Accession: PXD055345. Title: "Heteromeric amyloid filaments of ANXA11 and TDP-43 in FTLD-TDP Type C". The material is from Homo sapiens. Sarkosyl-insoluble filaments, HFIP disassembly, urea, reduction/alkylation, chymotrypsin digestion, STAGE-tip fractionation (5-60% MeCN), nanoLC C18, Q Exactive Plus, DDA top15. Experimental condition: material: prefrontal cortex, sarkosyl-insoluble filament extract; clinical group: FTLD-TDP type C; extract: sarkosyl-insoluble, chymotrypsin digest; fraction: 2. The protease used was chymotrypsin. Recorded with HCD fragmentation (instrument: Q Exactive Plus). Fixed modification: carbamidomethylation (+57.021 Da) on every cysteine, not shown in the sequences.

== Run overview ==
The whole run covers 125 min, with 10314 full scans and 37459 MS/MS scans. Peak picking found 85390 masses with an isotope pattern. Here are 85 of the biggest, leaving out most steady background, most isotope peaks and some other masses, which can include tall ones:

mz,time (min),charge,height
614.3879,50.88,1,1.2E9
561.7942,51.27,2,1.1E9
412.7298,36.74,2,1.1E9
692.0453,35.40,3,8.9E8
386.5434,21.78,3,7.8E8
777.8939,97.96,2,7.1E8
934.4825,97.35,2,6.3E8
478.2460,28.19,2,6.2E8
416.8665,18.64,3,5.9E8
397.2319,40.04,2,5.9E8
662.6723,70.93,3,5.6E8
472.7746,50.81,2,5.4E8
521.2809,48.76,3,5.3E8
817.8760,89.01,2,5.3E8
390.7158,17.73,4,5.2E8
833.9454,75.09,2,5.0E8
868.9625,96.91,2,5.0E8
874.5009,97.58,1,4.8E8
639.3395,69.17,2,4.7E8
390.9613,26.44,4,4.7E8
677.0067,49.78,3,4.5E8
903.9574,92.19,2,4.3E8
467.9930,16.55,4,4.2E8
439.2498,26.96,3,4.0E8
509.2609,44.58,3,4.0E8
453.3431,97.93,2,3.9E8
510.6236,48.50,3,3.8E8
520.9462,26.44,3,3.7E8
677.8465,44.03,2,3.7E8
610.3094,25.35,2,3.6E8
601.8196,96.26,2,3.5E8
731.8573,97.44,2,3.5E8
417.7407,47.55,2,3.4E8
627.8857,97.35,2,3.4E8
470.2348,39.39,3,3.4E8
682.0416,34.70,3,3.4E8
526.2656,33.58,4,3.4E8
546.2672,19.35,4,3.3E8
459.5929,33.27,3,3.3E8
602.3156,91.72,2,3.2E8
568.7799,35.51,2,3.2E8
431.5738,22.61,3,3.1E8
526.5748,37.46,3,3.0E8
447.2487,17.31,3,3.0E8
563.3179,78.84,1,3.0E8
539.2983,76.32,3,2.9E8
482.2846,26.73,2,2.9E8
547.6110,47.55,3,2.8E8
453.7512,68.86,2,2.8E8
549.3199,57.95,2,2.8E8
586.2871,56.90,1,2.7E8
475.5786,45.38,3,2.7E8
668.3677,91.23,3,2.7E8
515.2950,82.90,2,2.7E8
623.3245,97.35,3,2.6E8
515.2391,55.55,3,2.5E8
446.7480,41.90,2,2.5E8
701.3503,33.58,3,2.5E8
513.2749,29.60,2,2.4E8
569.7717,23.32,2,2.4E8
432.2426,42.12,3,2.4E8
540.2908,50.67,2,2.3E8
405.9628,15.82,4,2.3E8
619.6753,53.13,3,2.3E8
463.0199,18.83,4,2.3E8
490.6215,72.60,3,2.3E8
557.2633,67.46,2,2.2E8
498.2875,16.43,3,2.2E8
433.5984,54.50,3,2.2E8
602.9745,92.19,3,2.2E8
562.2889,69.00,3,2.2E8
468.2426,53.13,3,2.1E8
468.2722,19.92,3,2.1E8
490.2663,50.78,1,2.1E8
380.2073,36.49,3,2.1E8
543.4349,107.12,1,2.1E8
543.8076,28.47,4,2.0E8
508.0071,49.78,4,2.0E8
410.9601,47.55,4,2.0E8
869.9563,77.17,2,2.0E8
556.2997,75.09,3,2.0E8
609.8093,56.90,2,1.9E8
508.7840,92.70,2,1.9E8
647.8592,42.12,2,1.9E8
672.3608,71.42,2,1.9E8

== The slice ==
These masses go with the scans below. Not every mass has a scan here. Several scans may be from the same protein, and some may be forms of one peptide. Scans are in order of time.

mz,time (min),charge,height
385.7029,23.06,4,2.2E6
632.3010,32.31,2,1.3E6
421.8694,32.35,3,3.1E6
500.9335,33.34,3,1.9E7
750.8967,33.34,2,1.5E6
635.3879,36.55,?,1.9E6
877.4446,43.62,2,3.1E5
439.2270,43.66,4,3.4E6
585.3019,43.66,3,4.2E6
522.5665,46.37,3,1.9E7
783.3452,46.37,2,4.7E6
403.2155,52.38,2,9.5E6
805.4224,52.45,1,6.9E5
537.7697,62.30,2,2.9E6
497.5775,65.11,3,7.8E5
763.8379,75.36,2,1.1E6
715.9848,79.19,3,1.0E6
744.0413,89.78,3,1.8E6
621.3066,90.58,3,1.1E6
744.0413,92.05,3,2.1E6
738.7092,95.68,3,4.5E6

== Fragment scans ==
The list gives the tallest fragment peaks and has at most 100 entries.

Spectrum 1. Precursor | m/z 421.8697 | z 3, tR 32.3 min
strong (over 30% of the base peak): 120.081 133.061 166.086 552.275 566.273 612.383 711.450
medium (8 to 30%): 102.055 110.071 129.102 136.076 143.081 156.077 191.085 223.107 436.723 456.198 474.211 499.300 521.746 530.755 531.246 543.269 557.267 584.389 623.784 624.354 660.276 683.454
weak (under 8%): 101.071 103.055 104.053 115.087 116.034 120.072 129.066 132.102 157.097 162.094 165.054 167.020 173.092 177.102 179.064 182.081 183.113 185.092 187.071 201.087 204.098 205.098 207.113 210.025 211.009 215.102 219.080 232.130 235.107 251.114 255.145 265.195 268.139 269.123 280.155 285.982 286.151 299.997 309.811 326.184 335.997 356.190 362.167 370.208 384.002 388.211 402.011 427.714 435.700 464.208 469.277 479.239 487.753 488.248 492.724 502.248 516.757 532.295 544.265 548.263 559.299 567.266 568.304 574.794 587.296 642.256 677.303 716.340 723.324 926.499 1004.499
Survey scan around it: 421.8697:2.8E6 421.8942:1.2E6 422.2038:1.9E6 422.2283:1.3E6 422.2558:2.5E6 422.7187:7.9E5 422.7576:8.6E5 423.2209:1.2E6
Peptide call: ERMGLERMGAN
Confidence: near certain, 99%
Also possible: none
Fragment assignments:
133.06 → y1
204.10 → y2
548.26 → y5
677.30 → y6
286.15 → b2
474.21 → b4
587.30 → b5
716.34 → b6
436.72 → b7 2+
502.25 → b8 2+
530.76 → b9 2+
566.27 → b10 2+
116.03 → y1-NH3
187.07 → y2-NH3
660.28 → y6-NH3
268.14 → b2-H2O
269.12 → b2-NH3
456.20 → b4-H2O
427.71 → b7-H2O 2+
521.75 → b9-H2O 2+
557.27 → b10-H2O 2+
102.06 → a1
559.30 → a5
104.05 → immonium M

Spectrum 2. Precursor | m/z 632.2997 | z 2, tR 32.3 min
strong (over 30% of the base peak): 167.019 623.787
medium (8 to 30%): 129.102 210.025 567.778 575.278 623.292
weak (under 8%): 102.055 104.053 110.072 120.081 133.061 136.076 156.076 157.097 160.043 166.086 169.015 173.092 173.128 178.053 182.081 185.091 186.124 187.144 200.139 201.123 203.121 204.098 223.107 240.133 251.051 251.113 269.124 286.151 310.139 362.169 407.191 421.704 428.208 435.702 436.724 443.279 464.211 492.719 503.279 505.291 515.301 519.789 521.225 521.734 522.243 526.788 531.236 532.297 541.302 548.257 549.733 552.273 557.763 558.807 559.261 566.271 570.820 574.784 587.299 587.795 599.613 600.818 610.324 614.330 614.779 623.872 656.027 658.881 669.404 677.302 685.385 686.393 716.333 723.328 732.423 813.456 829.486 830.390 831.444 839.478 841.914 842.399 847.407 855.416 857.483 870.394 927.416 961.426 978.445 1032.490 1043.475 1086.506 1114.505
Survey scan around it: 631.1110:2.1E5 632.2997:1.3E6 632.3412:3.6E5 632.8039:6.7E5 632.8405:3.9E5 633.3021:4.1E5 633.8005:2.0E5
Same neutral mass as scan 1, at another charge and at about the same time. Shared peaks include that scan's b5, b6, b7 2+, b10 2+, y1, y2, y5 and y6.
Peptide call: ERMGLERMGAN
Confidence: near certain, 99%
Also possible: none
Fragment assignments:
133.06 → y1
204.10 → y2
548.26 → y5
677.30 → y6
847.41 → y8
978.45 → y9
567.78 → y10 2+
286.15 → b2
587.30 → b5
716.33 → b6
436.72 → b7 2+
566.27 → b10 2+
531.24 → y5-NH3
830.39 → y8-NH3
961.43 → y9-NH3
559.26 → y10-NH3 2+
269.12 → b2-NH3
855.42 → b7-NH3
428.21 → b7-NH3 2+
1043.48 → b9-NH3
522.24 → b9-NH3 2+
1114.51 → b10-NH3
557.76 → b10-NH3 2+
102.06 → a1
623.29 → prec-H2O 2+
623.79 → prec-NH3 2+
104.05 → immonium M

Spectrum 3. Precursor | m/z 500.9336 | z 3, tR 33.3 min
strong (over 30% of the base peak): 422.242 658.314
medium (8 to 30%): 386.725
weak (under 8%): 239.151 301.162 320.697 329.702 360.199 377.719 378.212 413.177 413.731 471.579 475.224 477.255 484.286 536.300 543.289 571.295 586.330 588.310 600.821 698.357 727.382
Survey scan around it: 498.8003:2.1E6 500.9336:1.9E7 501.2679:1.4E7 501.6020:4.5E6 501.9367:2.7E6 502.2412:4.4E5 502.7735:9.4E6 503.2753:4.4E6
Peptide call: SGREIDVRIDRNA
Confidence: toss-up, 50%
Also possible: SGREIDVRLDRNA - toss-up, 50%
These differ only by I and L, which have the same mass.
Fragment assignments, assuming the first:
360.20 → y3
475.22 → y4
588.31 → y5
422.24 → y7 2+
536.30 → y9 2+
600.82 → y10 2+
301.16 → b3
543.29 → b5
658.31 → b6
571.30 → b10 2+
727.38 → y6-NH3
413.73 → y7-NH3 2+
413.18 → b4-NH3
484.29 → IDVR internal

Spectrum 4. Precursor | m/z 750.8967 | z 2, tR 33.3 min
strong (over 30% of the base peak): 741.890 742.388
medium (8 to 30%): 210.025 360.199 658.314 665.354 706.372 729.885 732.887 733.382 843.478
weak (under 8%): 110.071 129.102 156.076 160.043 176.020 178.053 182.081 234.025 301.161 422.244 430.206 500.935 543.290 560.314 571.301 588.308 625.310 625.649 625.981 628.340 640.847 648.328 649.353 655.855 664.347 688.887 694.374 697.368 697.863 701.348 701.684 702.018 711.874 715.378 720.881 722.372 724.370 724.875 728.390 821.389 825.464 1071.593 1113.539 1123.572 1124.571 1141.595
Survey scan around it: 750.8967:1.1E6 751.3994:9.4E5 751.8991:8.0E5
Peptide call: SGREIDVRIDRNA
Confidence: toss-up, 50%
Also possible: SGREIDVRLDRNA - toss-up, 50%
These differ only by I and L, which have the same mass.
Fragment assignments, assuming the first:
360.20 → y3
588.31 → y5
843.48 → y7
422.24 → y7 2+
1071.59 → y9
301.16 → b3
430.21 → b4
543.29 → b5
658.31 → b6
1141.60 → b10
571.30 → b10 2+
649.35 → b11 2+
706.37 → b12 2+
825.46 → y7-H2O
1123.57 → b10-H2O
1124.57 → b10-NH3
640.85 → b11-NH3 2+
697.37 → b12-H2O 2+
697.86 → b12-NH3 2+
741.89 → prec-H2O 2+
742.39 → prec-NH3 2+

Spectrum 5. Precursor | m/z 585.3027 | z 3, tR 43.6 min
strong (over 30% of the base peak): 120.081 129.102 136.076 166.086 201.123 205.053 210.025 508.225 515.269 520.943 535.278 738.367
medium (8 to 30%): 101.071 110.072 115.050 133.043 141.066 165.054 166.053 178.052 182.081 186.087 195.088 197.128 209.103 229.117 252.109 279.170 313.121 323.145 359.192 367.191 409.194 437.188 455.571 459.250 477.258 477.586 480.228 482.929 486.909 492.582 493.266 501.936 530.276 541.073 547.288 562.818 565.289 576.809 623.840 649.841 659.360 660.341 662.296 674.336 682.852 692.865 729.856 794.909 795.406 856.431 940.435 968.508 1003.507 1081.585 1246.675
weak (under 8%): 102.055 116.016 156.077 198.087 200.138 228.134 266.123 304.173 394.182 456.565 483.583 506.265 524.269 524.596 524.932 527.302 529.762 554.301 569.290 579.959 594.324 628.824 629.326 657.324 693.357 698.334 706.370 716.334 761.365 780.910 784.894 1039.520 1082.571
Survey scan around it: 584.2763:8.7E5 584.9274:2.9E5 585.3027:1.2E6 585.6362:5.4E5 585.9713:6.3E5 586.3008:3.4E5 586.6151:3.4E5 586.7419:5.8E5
Peptide call: GGAGGHAPGVARKACQIF
Confidence: near certain, 99%
Also possible: none
Fragment assignments:
166.09 → y1
279.17 → y2
1246.68 → y11
623.84 → y11 2+
659.36 → y12 2+
547.29 → y16 3+
115.05 → b2
186.09 → b3
437.19 → b6
508.23 → b7
662.30 → b9
761.37 → b10
594.32 → b14 2+
674.34 → b15 2+
738.37 → b16 2+
794.91 → b17 2+
729.86 → b16-NH3 2+
409.19 → a6
480.23 → a7
228.13 → GVA internal
252.11 → GGH internal
266.12 → GHA internal
323.15 → AGGH internal
101.07 → immonium Q
110.07 → immonium H
120.08 → immonium F
133.04 → immonium C(cam)
795.41 → b17 2+ iso1

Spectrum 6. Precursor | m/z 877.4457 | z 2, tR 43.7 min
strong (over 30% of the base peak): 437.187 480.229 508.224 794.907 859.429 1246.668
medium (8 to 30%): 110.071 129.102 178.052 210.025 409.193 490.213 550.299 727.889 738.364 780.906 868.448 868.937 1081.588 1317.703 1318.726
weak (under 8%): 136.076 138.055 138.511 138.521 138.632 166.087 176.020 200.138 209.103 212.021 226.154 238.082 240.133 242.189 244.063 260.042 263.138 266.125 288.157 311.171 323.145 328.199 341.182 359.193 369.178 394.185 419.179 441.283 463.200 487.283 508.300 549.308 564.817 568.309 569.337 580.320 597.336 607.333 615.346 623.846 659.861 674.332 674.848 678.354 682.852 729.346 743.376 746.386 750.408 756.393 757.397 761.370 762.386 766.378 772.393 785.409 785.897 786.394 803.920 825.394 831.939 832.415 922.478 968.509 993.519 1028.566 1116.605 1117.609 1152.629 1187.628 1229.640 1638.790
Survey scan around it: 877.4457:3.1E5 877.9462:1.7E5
The same neutral mass as scan 5, at another charge and at about the same time. Recurring here: that scan's b7, b10, b15 2+, b16 2+, b17 2+, y1, y11 and y11 2+.
Peptide call: GGAGGHAPGVARKACQIF
Confidence: near certain, 99%
Also possible: none
Fragment assignments:
166.09 → y1
766.38 → y6
922.48 → y7
993.52 → y8
1246.67 → y11
623.85 → y11 2+
1317.70 → y12
727.89 → y13 2+
756.39 → y14 2+
437.19 → b6
508.22 → b7
761.37 → b10
832.42 → b11
1116.61 → b13
1187.63 → b14
674.33 → b15 2+
738.36 → b16 2+
794.91 → b17 2+
1229.64 → y11-NH3
419.18 → b6-H2O
490.21 → b7-H2O
550.30 → b13-NH3 2+
785.90 → b17-H2O 2+
786.39 → b17-NH3 2+
409.19 → a6
480.23 → a7
868.45 → prec-H2O 2+
868.94 → prec-NH3 2+
200.14 → KA internal
209.10 → HA internal
266.13 → GHA internal
323.15 → AGGH internal
110.07 → immonium H
1117.61 → b13 iso1

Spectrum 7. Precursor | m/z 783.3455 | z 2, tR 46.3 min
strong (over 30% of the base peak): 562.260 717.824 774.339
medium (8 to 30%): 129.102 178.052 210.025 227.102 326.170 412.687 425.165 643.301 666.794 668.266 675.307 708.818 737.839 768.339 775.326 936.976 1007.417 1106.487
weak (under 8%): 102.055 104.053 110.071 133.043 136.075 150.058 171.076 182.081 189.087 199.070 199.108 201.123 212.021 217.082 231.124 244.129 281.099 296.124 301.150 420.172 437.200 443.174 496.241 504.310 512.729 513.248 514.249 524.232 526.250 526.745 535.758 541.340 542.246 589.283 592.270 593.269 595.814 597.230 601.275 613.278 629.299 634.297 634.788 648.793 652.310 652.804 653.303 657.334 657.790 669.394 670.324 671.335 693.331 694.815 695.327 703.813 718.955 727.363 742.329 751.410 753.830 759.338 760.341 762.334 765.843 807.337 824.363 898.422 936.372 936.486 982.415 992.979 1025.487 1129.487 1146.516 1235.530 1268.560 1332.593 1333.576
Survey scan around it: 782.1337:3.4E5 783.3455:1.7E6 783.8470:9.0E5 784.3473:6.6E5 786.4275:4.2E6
Peptide call: ESPEVAERACRMM
Confidence: near certain, 99%
Also possible: none
Fragment assignments:
150.06 → y1
281.10 → y2
437.20 → y3
597.23 → y4
668.27 → y5
824.36 → y6
412.69 → y6 2+
512.73 → y8 2+
562.26 → y9 2+
675.31 → y11 2+
217.08 → b2
443.17 → b4
542.25 → b5
613.28 → b6
742.33 → b7
898.42 → b8
1129.49 → b10
643.30 → b11 2+
708.82 → b12 2+
420.17 → y3-NH3
807.34 → y6-NH3
936.37 → y7-NH3
1007.42 → y8-NH3
1106.49 → y9-NH3
1235.53 → y10-NH3
1332.59 → y11-NH3
666.79 → y11-NH3 2+
199.07 → b2-H2O
296.12 → b3-H2O
425.17 → b4-H2O
524.23 → b5-H2O
1268.56 → b11-NH3
634.30 → b11-H2O 2+
634.79 → b11-NH3 2+
102.06 → a1
189.09 → a2
514.25 → a5
774.34 → prec-H2O 2+
199.11 → PE-CO internal
227.10 → PE internal
326.17 → PEV internal
526.25 → PEVAE internal
104.05 → immonium M
133.04 → immonium C(cam)

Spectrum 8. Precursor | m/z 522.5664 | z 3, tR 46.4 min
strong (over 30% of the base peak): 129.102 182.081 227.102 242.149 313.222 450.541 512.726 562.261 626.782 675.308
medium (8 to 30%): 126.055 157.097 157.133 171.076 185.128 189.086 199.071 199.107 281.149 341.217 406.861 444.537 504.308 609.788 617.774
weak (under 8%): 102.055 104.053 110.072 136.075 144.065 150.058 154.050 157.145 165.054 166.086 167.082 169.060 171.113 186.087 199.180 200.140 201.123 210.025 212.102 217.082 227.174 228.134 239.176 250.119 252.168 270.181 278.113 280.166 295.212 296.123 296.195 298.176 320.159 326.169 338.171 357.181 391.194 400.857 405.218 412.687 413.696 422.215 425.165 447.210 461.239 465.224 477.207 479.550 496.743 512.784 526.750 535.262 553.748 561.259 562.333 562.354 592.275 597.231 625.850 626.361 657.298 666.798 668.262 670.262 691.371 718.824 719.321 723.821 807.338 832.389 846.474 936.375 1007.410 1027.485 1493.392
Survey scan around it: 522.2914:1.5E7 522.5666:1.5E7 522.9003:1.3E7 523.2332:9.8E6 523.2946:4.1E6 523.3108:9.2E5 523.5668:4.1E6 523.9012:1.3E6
Same neutral mass as scan 7, in a different charge state and at about the same time. Recurring here: that scan's b2, y1, y4, y5, y6 2+, y8 2+, y9 2+ and y11 2+.
Peptide call: ESPEVAERACRMM
Confidence: near certain, 99%
Also possible: none
Fragment assignments:
150.06 → y1
597.23 → y4
668.26 → y5
412.69 → y6 2+
477.21 → y7 2+
512.73 → y8 2+
562.26 → y9 2+
626.78 → y10 2+
675.31 → y11 2+
450.54 → y11 3+
718.82 → y12 2+
479.55 → y12 3+
217.08 → b2
807.34 → y6-NH3
936.38 → y7-NH3
553.75 → y9-NH3 2+
617.77 → y10-H2O 2+
666.80 → y11-NH3 2+
199.07 → b2-H2O
296.12 → b3-H2O
425.17 → b4-H2O
102.06 → a1
189.09 → a2
326.17 → PEV internal
104.05 → immonium M
719.32 → y12 2+ iso1

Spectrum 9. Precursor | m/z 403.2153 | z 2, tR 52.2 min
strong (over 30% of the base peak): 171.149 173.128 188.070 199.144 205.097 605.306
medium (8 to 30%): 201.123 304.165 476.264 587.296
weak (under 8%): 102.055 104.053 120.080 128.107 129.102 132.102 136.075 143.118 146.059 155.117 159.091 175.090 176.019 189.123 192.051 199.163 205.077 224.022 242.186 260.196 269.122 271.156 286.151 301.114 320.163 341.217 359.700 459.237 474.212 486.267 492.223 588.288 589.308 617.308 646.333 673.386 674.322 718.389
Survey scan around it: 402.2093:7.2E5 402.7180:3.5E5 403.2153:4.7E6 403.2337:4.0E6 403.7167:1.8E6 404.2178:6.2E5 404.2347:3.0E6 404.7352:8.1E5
Peptide call: SLERMGL
Confidence: near certain, 99%
Also possible: none
Fragment assignments:
132.10 → y1
189.12 → y2
320.16 → y3
476.26 → y4
605.31 → y5
718.39 → y6
359.70 → y6 2+
201.12 → b2
486.27 → b4
617.31 → b5
674.32 → b6
459.24 → y4-NH3
587.30 → y5-H2O
173.13 → a2
589.31 → a5
646.33 → a6
286.15 → ER internal
474.21 → ERMG internal
102.06 → immonium E
104.05 → immonium M

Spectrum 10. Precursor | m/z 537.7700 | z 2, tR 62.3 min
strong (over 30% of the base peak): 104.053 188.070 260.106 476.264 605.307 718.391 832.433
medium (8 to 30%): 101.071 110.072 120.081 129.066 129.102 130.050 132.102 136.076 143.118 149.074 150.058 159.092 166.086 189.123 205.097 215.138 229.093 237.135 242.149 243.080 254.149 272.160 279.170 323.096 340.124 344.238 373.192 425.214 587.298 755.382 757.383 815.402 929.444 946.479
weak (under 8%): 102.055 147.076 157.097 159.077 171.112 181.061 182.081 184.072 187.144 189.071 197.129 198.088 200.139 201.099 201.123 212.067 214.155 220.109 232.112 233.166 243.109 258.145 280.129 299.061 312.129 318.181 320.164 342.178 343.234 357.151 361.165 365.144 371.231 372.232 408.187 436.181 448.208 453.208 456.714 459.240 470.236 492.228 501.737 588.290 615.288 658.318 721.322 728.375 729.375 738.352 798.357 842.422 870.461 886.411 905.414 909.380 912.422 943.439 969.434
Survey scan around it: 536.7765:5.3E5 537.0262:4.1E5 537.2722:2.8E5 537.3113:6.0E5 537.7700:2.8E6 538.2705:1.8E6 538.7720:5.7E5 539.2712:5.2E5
Peptide call: GANNLERMGL
Confidence: near certain, 99%
Also possible: none
Fragment assignments:
132.10 → y1
189.12 → y2
320.16 → y3
476.26 → y4
605.31 → y5
718.39 → y6
832.43 → y7
946.48 → y8
129.07 → b2
243.11 → b3
357.15 → b4
470.24 → b5
755.38 → b7
886.41 → b8
943.44 → b9
171.11 → y2-H2O
459.24 → y4-NH3
587.30 → y5-H2O
815.40 → y7-NH3
929.44 → y8-NH3
340.12 → b4-NH3
453.21 → b5-NH3
738.35 → b7-NH3
101.07 → a2
189.07 → MG internal
201.10 → NN-CO internal
229.09 → NN internal
342.18 → NNL internal
102.06 → immonium E
104.05 → immonium M

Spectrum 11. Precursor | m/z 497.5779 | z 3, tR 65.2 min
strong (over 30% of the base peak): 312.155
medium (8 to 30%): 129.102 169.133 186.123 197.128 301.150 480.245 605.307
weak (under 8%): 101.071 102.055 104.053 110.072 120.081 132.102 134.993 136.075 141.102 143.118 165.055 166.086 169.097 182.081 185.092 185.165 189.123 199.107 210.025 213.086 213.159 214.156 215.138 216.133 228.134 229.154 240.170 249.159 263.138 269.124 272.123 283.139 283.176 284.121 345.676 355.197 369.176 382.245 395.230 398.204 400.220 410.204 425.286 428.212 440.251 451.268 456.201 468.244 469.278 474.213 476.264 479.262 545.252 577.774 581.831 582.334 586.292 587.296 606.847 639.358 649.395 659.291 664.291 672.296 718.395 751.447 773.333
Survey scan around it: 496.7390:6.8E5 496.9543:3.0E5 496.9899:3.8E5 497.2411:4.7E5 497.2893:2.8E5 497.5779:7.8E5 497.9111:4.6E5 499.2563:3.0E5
Relative to scan 10, the neutral mass is about 416.19 Da heavier. Shared peaks include scan 10's y1, y2, y4, y5 and y6. Shifted by that mass: scan 10's b2 to 545.25 (b5 here), b3 to 659.29 (b6 here), b4 to 773.33 (b7 here).
Peptide call: ERMGANNLERMGL
Confidence: very likely, 90%
Also possible: none
Fragment assignments:
132.10 → y1
189.12 → y2
476.26 → y4
605.31 → y5
718.40 → y6
474.21 → b4
545.25 → b5
659.29 → b6
773.33 → b7
586.29 → b10 2+
587.30 → y5-H2O
269.12 → b2-NH3
456.20 → b4-H2O
577.77 → b10-NH3 2+
102.06 → a1
104.05 → immonium M

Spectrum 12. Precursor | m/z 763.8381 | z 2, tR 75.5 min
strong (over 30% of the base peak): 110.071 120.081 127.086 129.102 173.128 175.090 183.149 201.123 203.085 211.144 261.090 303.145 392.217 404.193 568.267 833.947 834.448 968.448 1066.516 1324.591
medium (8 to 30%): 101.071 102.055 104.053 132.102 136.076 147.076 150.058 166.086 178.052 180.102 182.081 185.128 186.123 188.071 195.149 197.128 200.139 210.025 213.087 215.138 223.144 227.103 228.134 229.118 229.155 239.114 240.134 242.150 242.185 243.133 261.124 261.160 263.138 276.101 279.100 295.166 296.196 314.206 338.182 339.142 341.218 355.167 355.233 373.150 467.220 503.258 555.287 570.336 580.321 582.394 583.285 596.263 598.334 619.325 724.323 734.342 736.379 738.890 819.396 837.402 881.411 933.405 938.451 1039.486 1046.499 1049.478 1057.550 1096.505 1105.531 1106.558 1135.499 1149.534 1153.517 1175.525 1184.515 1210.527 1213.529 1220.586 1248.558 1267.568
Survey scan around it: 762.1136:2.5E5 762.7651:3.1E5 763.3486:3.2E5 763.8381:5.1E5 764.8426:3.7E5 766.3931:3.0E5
Peptide call: AMGGGGGASFDRAIEM
Confidence: near certain, 99%
Also possible: none
Fragment assignments:
150.06 → y1
279.10 → y2
619.33 → y5
734.34 → y6
881.41 → y7
968.45 → y8
1039.49 → y9
1096.51 → y10
1153.52 → y11
1267.57 → y13
1324.59 → y14
203.09 → b2
1135.50 → b13
1248.56 → b14
261.09 → y2-H2O
568.27 → y11-H2O 2+
175.09 → a2
1220.59 → a14
102.06 → immonium E
104.05 → immonium M
120.08 → immonium F

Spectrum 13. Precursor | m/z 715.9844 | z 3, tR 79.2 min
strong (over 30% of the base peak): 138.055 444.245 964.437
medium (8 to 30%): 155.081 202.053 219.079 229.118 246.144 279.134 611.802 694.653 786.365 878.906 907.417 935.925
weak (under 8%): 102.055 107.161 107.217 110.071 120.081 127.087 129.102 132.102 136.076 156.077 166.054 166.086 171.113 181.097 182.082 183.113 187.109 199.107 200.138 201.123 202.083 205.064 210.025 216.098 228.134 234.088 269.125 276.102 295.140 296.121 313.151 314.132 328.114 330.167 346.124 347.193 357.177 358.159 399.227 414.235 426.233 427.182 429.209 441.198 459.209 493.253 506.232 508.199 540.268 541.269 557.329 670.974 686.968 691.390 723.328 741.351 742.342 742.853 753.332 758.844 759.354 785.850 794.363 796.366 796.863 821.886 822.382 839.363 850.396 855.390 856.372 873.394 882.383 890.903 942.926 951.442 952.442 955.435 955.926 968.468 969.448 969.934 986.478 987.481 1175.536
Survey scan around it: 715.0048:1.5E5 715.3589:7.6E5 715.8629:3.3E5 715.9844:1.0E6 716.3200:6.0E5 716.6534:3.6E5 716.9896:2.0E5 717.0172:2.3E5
Peptide call: AM[+15.9949]GGGGGASFDRAIEMERGNF
Confidence: near certain, 99%
Also possible: none
Fragment assignments:
166.09 → y1
493.25 → y4
753.33 → y6
882.38 → y7
611.80 → y10 2+
742.85 → y12 2+
786.37 → y13 2+
821.89 → y14 2+
850.40 → y15 2+
878.91 → y16 2+
907.42 → y17 2+
935.93 → y18 2+
964.44 → y19 2+
219.08 → b2
276.10 → b3
955.44 → y19-H2O 2+
955.93 → y19-NH3 2+
155.08 → b2-CH4SO
269.13 → b4-CH4SO
694.65 → prec-CH4SO 3+
216.10 → GAS internal
506.23 → SFDR internal
102.06 → immonium E
120.08 → immonium F
822.38 → y14 2+ iso1
Probable second peptide in the scan: IDETVNSNIPTNL, 2+, precursor 715.36. Ions: y1 132.10, b2 229.12, y2 246.14, y3 347.19, b3 358.16, y4 444.25, b4 459.21, y5 557.33, b7 759.35, b8 873.39, b9 986.48

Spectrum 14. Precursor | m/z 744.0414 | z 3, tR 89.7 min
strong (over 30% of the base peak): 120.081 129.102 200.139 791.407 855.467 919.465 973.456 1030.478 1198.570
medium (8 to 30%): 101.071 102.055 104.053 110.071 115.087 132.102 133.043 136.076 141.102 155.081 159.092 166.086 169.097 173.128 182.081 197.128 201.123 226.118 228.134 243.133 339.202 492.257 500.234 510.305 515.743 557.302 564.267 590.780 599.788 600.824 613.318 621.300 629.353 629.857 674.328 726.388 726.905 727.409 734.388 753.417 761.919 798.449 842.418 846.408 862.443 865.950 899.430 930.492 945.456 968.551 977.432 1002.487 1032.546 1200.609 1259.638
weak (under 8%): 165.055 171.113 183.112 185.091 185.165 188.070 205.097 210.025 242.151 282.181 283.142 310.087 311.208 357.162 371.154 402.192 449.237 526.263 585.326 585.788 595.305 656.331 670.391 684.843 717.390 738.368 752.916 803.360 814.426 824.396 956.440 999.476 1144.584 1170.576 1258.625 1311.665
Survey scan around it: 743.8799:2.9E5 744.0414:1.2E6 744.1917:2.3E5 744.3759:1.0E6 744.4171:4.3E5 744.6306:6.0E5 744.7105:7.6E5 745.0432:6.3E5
Peptide call: SLERMGPAMGPALGAGIERM[+15.9949]GL
Confidence: near certain, 99%
Also possible: none
Fragment assignments:
132.10 → y1
492.26 → y4
621.30 → y5
734.39 → y6
791.41 → y7
862.44 → y8
919.47 → y9
1032.55 → y10
600.82 → y12 2+
201.12 → b2
674.33 → b6
842.42 → b8
973.46 → b9
1030.48 → b10
515.74 → b10 2+
564.27 → b11 2+
1198.57 → b12
599.79 → b12 2+
656.33 → b13 2+
684.84 → b14 2+
171.11 → y2-H2O
557.30 → y5-CH4SO
670.39 → y6-CH4SO
727.41 → y7-CH4SO
798.45 → y8-CH4SO
855.47 → y9-CH4SO
968.55 → y10-CH4SO
183.11 → b2-H2O
956.44 → b9-NH3
590.78 → b12-H2O 2+
173.13 → a2
814.43 → a8
1002.49 → a10
1170.58 → a12
738.37 → prec-NH3 3+
141.10 → PA-CO internal
155.08 → GP internal
169.10 → PA internal
226.12 → GPA internal
242.15 → ALG internal
243.13 → LE internal
282.18 → PAL internal
339.20 → GPAL internal
102.06 → immonium E
104.05 → immonium M

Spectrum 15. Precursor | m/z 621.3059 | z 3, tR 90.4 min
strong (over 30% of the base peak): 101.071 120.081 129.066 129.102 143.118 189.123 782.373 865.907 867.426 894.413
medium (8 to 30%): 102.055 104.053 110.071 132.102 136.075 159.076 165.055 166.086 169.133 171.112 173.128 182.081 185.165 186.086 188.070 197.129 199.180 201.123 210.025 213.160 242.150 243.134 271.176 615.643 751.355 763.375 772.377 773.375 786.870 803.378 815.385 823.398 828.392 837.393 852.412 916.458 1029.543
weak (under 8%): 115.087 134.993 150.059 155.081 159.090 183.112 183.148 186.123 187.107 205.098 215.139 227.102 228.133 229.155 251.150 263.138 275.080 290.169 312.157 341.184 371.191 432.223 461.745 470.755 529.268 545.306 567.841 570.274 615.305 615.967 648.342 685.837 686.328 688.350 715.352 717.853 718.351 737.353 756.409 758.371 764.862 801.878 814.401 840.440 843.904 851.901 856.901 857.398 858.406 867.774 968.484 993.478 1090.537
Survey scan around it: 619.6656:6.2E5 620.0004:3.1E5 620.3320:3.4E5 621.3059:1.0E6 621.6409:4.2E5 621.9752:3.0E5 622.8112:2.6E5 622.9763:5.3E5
Peptide call: GAGLERMGPVMDRMATGL
Confidence: near certain, 99%
Also possible: none
Fragment assignments:
132.10 → y1
189.12 → y2
290.17 → y3
648.34 → y6
763.38 → y7
894.41 → y8
993.48 → y9
1090.54 → y10
717.85 → y13 2+
782.37 → y14 2+
867.43 → y16 2+
129.07 → b2
186.09 → b3
715.35 → b7
772.38 → b8
968.48 → b10
685.84 → b13 2+
751.36 → b14 2+
786.87 → b15 2+
837.39 → b16 2+
865.91 → b17 2+
171.11 → y2-H2O
773.38 → y14-H2O 2+
828.39 → b16-H2O 2+
856.90 → b17-H2O 2+
857.40 → b17-NH3 2+
101.07 → a2
615.31 → prec-H2O 3+
155.08 → GP internal
159.08 → TG internal
169.13 → PV-CO internal
197.13 → PV internal
215.14 → LE-CO internal
242.15 → AGL internal
243.13 → LE internal
371.19 → AGLE internal
102.06 → immonium E
104.05 → immonium M
615.64 → prec-H2O 3+ iso1
718.35 → y13 2+ iso1

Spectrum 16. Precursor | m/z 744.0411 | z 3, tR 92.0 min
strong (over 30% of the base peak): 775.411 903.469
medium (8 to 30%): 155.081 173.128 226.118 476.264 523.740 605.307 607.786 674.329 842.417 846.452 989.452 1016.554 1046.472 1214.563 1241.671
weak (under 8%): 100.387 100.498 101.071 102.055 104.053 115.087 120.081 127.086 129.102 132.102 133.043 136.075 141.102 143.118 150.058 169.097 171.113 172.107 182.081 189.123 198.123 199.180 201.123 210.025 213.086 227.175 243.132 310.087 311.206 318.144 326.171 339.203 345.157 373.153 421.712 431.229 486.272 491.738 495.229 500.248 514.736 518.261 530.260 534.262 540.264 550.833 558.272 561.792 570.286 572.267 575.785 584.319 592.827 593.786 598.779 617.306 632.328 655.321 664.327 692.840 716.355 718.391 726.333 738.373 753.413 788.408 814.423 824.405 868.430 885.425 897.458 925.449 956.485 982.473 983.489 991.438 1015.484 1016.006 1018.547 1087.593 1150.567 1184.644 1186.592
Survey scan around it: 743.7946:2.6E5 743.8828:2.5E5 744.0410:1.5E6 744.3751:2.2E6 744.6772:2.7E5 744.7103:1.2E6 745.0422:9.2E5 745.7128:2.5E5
The same precursor as scan 14, but 2 min later. A modification may sit on another residue here, which would move the fragments between the two sites. The peaks in common include that scan's b2, b6, b8 and y1.
Peptide call: SLERMGPAM[+15.9949]GPALGAGIERMGL
Confidence: near certain, 99%
Also possible: none
Fragment assignments:
132.10 → y1
189.12 → y2
476.26 → y4
605.31 → y5
718.39 → y6
775.41 → y7
846.45 → y8
903.47 → y9
1016.55 → y10
1087.59 → y11
1184.64 → y12
592.83 → y12 2+
1241.67 → y13
201.12 → b2
617.31 → b5
674.33 → b6
842.42 → b8
421.71 → b8 2+
989.45 → b9
495.23 → b9 2+
1046.47 → b10
523.74 → b10 2+
572.27 → b11 2+
1214.56 → b12
607.79 → b12 2+
664.33 → b13 2+
692.84 → b14 2+
171.11 → y2-H2O
824.41 → b8-H2O
925.45 → b9-CH4SO
982.47 → b10-CH4SO
514.74 → b10-H2O 2+
1150.57 → b12-CH4SO
598.78 → b12-H2O 2+
655.32 → b13-H2O 2+
173.13 → a2
814.42 → a8
738.37 → prec-NH3 3+
127.09 → GP-CO internal
141.10 → PA-CO internal
155.08 → GP internal
169.10 → PA internal
226.12 → GPA internal
243.13 → LE internal
339.20 → GPAL internal
373.15 → GPAM[+15.9949] internal
102.06 → immonium E
104.05 → immonium M

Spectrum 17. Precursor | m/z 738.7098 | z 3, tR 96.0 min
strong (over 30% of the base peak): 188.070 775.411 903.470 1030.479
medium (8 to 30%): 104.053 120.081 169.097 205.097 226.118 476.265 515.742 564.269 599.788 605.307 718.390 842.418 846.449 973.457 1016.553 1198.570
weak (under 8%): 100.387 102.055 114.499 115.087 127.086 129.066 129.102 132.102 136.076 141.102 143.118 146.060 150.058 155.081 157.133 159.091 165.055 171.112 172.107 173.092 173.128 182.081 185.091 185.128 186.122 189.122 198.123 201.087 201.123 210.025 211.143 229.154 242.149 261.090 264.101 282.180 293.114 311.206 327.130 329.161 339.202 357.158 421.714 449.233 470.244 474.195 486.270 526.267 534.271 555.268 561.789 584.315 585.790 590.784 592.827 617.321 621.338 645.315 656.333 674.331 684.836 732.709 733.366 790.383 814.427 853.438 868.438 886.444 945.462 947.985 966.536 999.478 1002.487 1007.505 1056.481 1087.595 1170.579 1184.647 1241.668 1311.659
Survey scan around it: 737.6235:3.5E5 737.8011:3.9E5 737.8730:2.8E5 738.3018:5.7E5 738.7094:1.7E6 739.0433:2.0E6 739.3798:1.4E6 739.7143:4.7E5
Against scan 16, the neutral mass is about 15.99 Da lighter. The peaks in common include scan 16's y7, y8, y9, y10, y11, y12, y12 2+ and y13. Shifted by that mass, divided by the ion's charge: that scan's b9 to 973.46, b10 to 1030.48, b10 2+ to 515.74, b11 2+ to 564.27, b12 to 1198.57.
Peptide call: SLERMGPAMGPALGAGIERMGL
Confidence: near certain, 99%
Also possible: none
Fragment assignments:
132.10 → y1
189.12 → y2
476.27 → y4
605.31 → y5
718.39 → y6
775.41 → y7
846.45 → y8
903.47 → y9
1016.55 → y10
1087.60 → y11
1184.65 → y12
592.83 → y12 2+
1241.67 → y13
621.34 → y13 2+
1007.51 → y20 2+
201.12 → b2
486.27 → b4
674.33 → b6
842.42 → b8
421.71 → b8 2+
973.46 → b9
1030.48 → b10
515.74 → b10 2+
564.27 → b11 2+
1198.57 → b12
599.79 → b12 2+
1311.66 → b13
656.33 → b13 2+
684.84 → b14 2+
947.99 → b19 2+
171.11 → y2-H2O
886.44 → y9-NH3
584.32 → y12-NH3 2+
555.27 → b11-H2O 2+
590.78 → b12-H2O 2+
173.13 → a2
814.43 → a8
945.46 → a9
1002.49 → a10
1170.58 → a12
732.71 → prec-H2O 3+
127.09 → GP-CO internal
129.07 → GA internal
141.10 → PA-CO internal
155.08 → GP internal
157.13 → AL-CO internal
169.10 → PA internal
185.13 → AL internal
226.12 → GPA internal
242.15 → ALG internal
282.18 → PAL internal
339.20 → GPAL internal
357.16 → MGPA internal
102.06 → immonium E
104.05 → immonium M

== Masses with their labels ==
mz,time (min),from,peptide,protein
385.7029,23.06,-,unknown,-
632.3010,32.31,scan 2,ERMGLERMGAN,HNRNPM
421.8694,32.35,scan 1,ERMGLERMGAN,HNRNPM
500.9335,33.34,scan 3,SGREIDVRIDRNA (I or L uncertain),HNRNPM (or a close relative)
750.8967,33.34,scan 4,SGREIDVRIDRNA (I or L uncertain),HNRNPM (or a close relative)
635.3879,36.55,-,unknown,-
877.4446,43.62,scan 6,GGAGGHAPGVARKACQIF,HNRNPM
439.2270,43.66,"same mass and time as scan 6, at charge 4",GGAGGHAPGVARKACQIF,HNRNPM
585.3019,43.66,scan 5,GGAGGHAPGVARKACQIF,HNRNPM
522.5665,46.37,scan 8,ESPEVAERACRMM,HNRNPM
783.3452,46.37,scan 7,ESPEVAERACRMM,HNRNPM
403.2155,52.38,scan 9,SLERMGL,HNRNPM
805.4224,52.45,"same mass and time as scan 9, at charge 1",SLERMGL,HNRNPM
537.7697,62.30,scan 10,GANNLERMGL,HNRNPM
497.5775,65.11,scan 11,ERMGANNLERMGL,HNRNPM
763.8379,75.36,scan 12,AMGGGGGASFDRAIEM,HNRNPM
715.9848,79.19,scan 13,AM[+15.9949]GGGGGASFDRAIEMERGNF,HNRNPM
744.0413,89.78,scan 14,SLERMGPAMGPALGAGIERM[+15.9949]GL,HNRNPM
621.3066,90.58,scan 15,GAGLERMGPVMDRMATGL,HNRNPM
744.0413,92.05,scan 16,SLERMGPAM[+15.9949]GPALGAGIERMGL,HNRNPM
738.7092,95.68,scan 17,SLERMGPAMGPALGAGIERMGL,HNRNPM

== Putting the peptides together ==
- Scans 1, 2, 3, 4, 5, 6, 7, 8, 9, 10, 11, 12, 13, 14, 15, 16 and 17: 11 peptides of Heterogeneous nuclear ribonucleoprotein M (HNRNPM, P52272). These scans cover residues 538-581, 588-630, 639-656, 700-712 and 718-730 of its 730 residues. 1 of the peptides could also come from a close relative.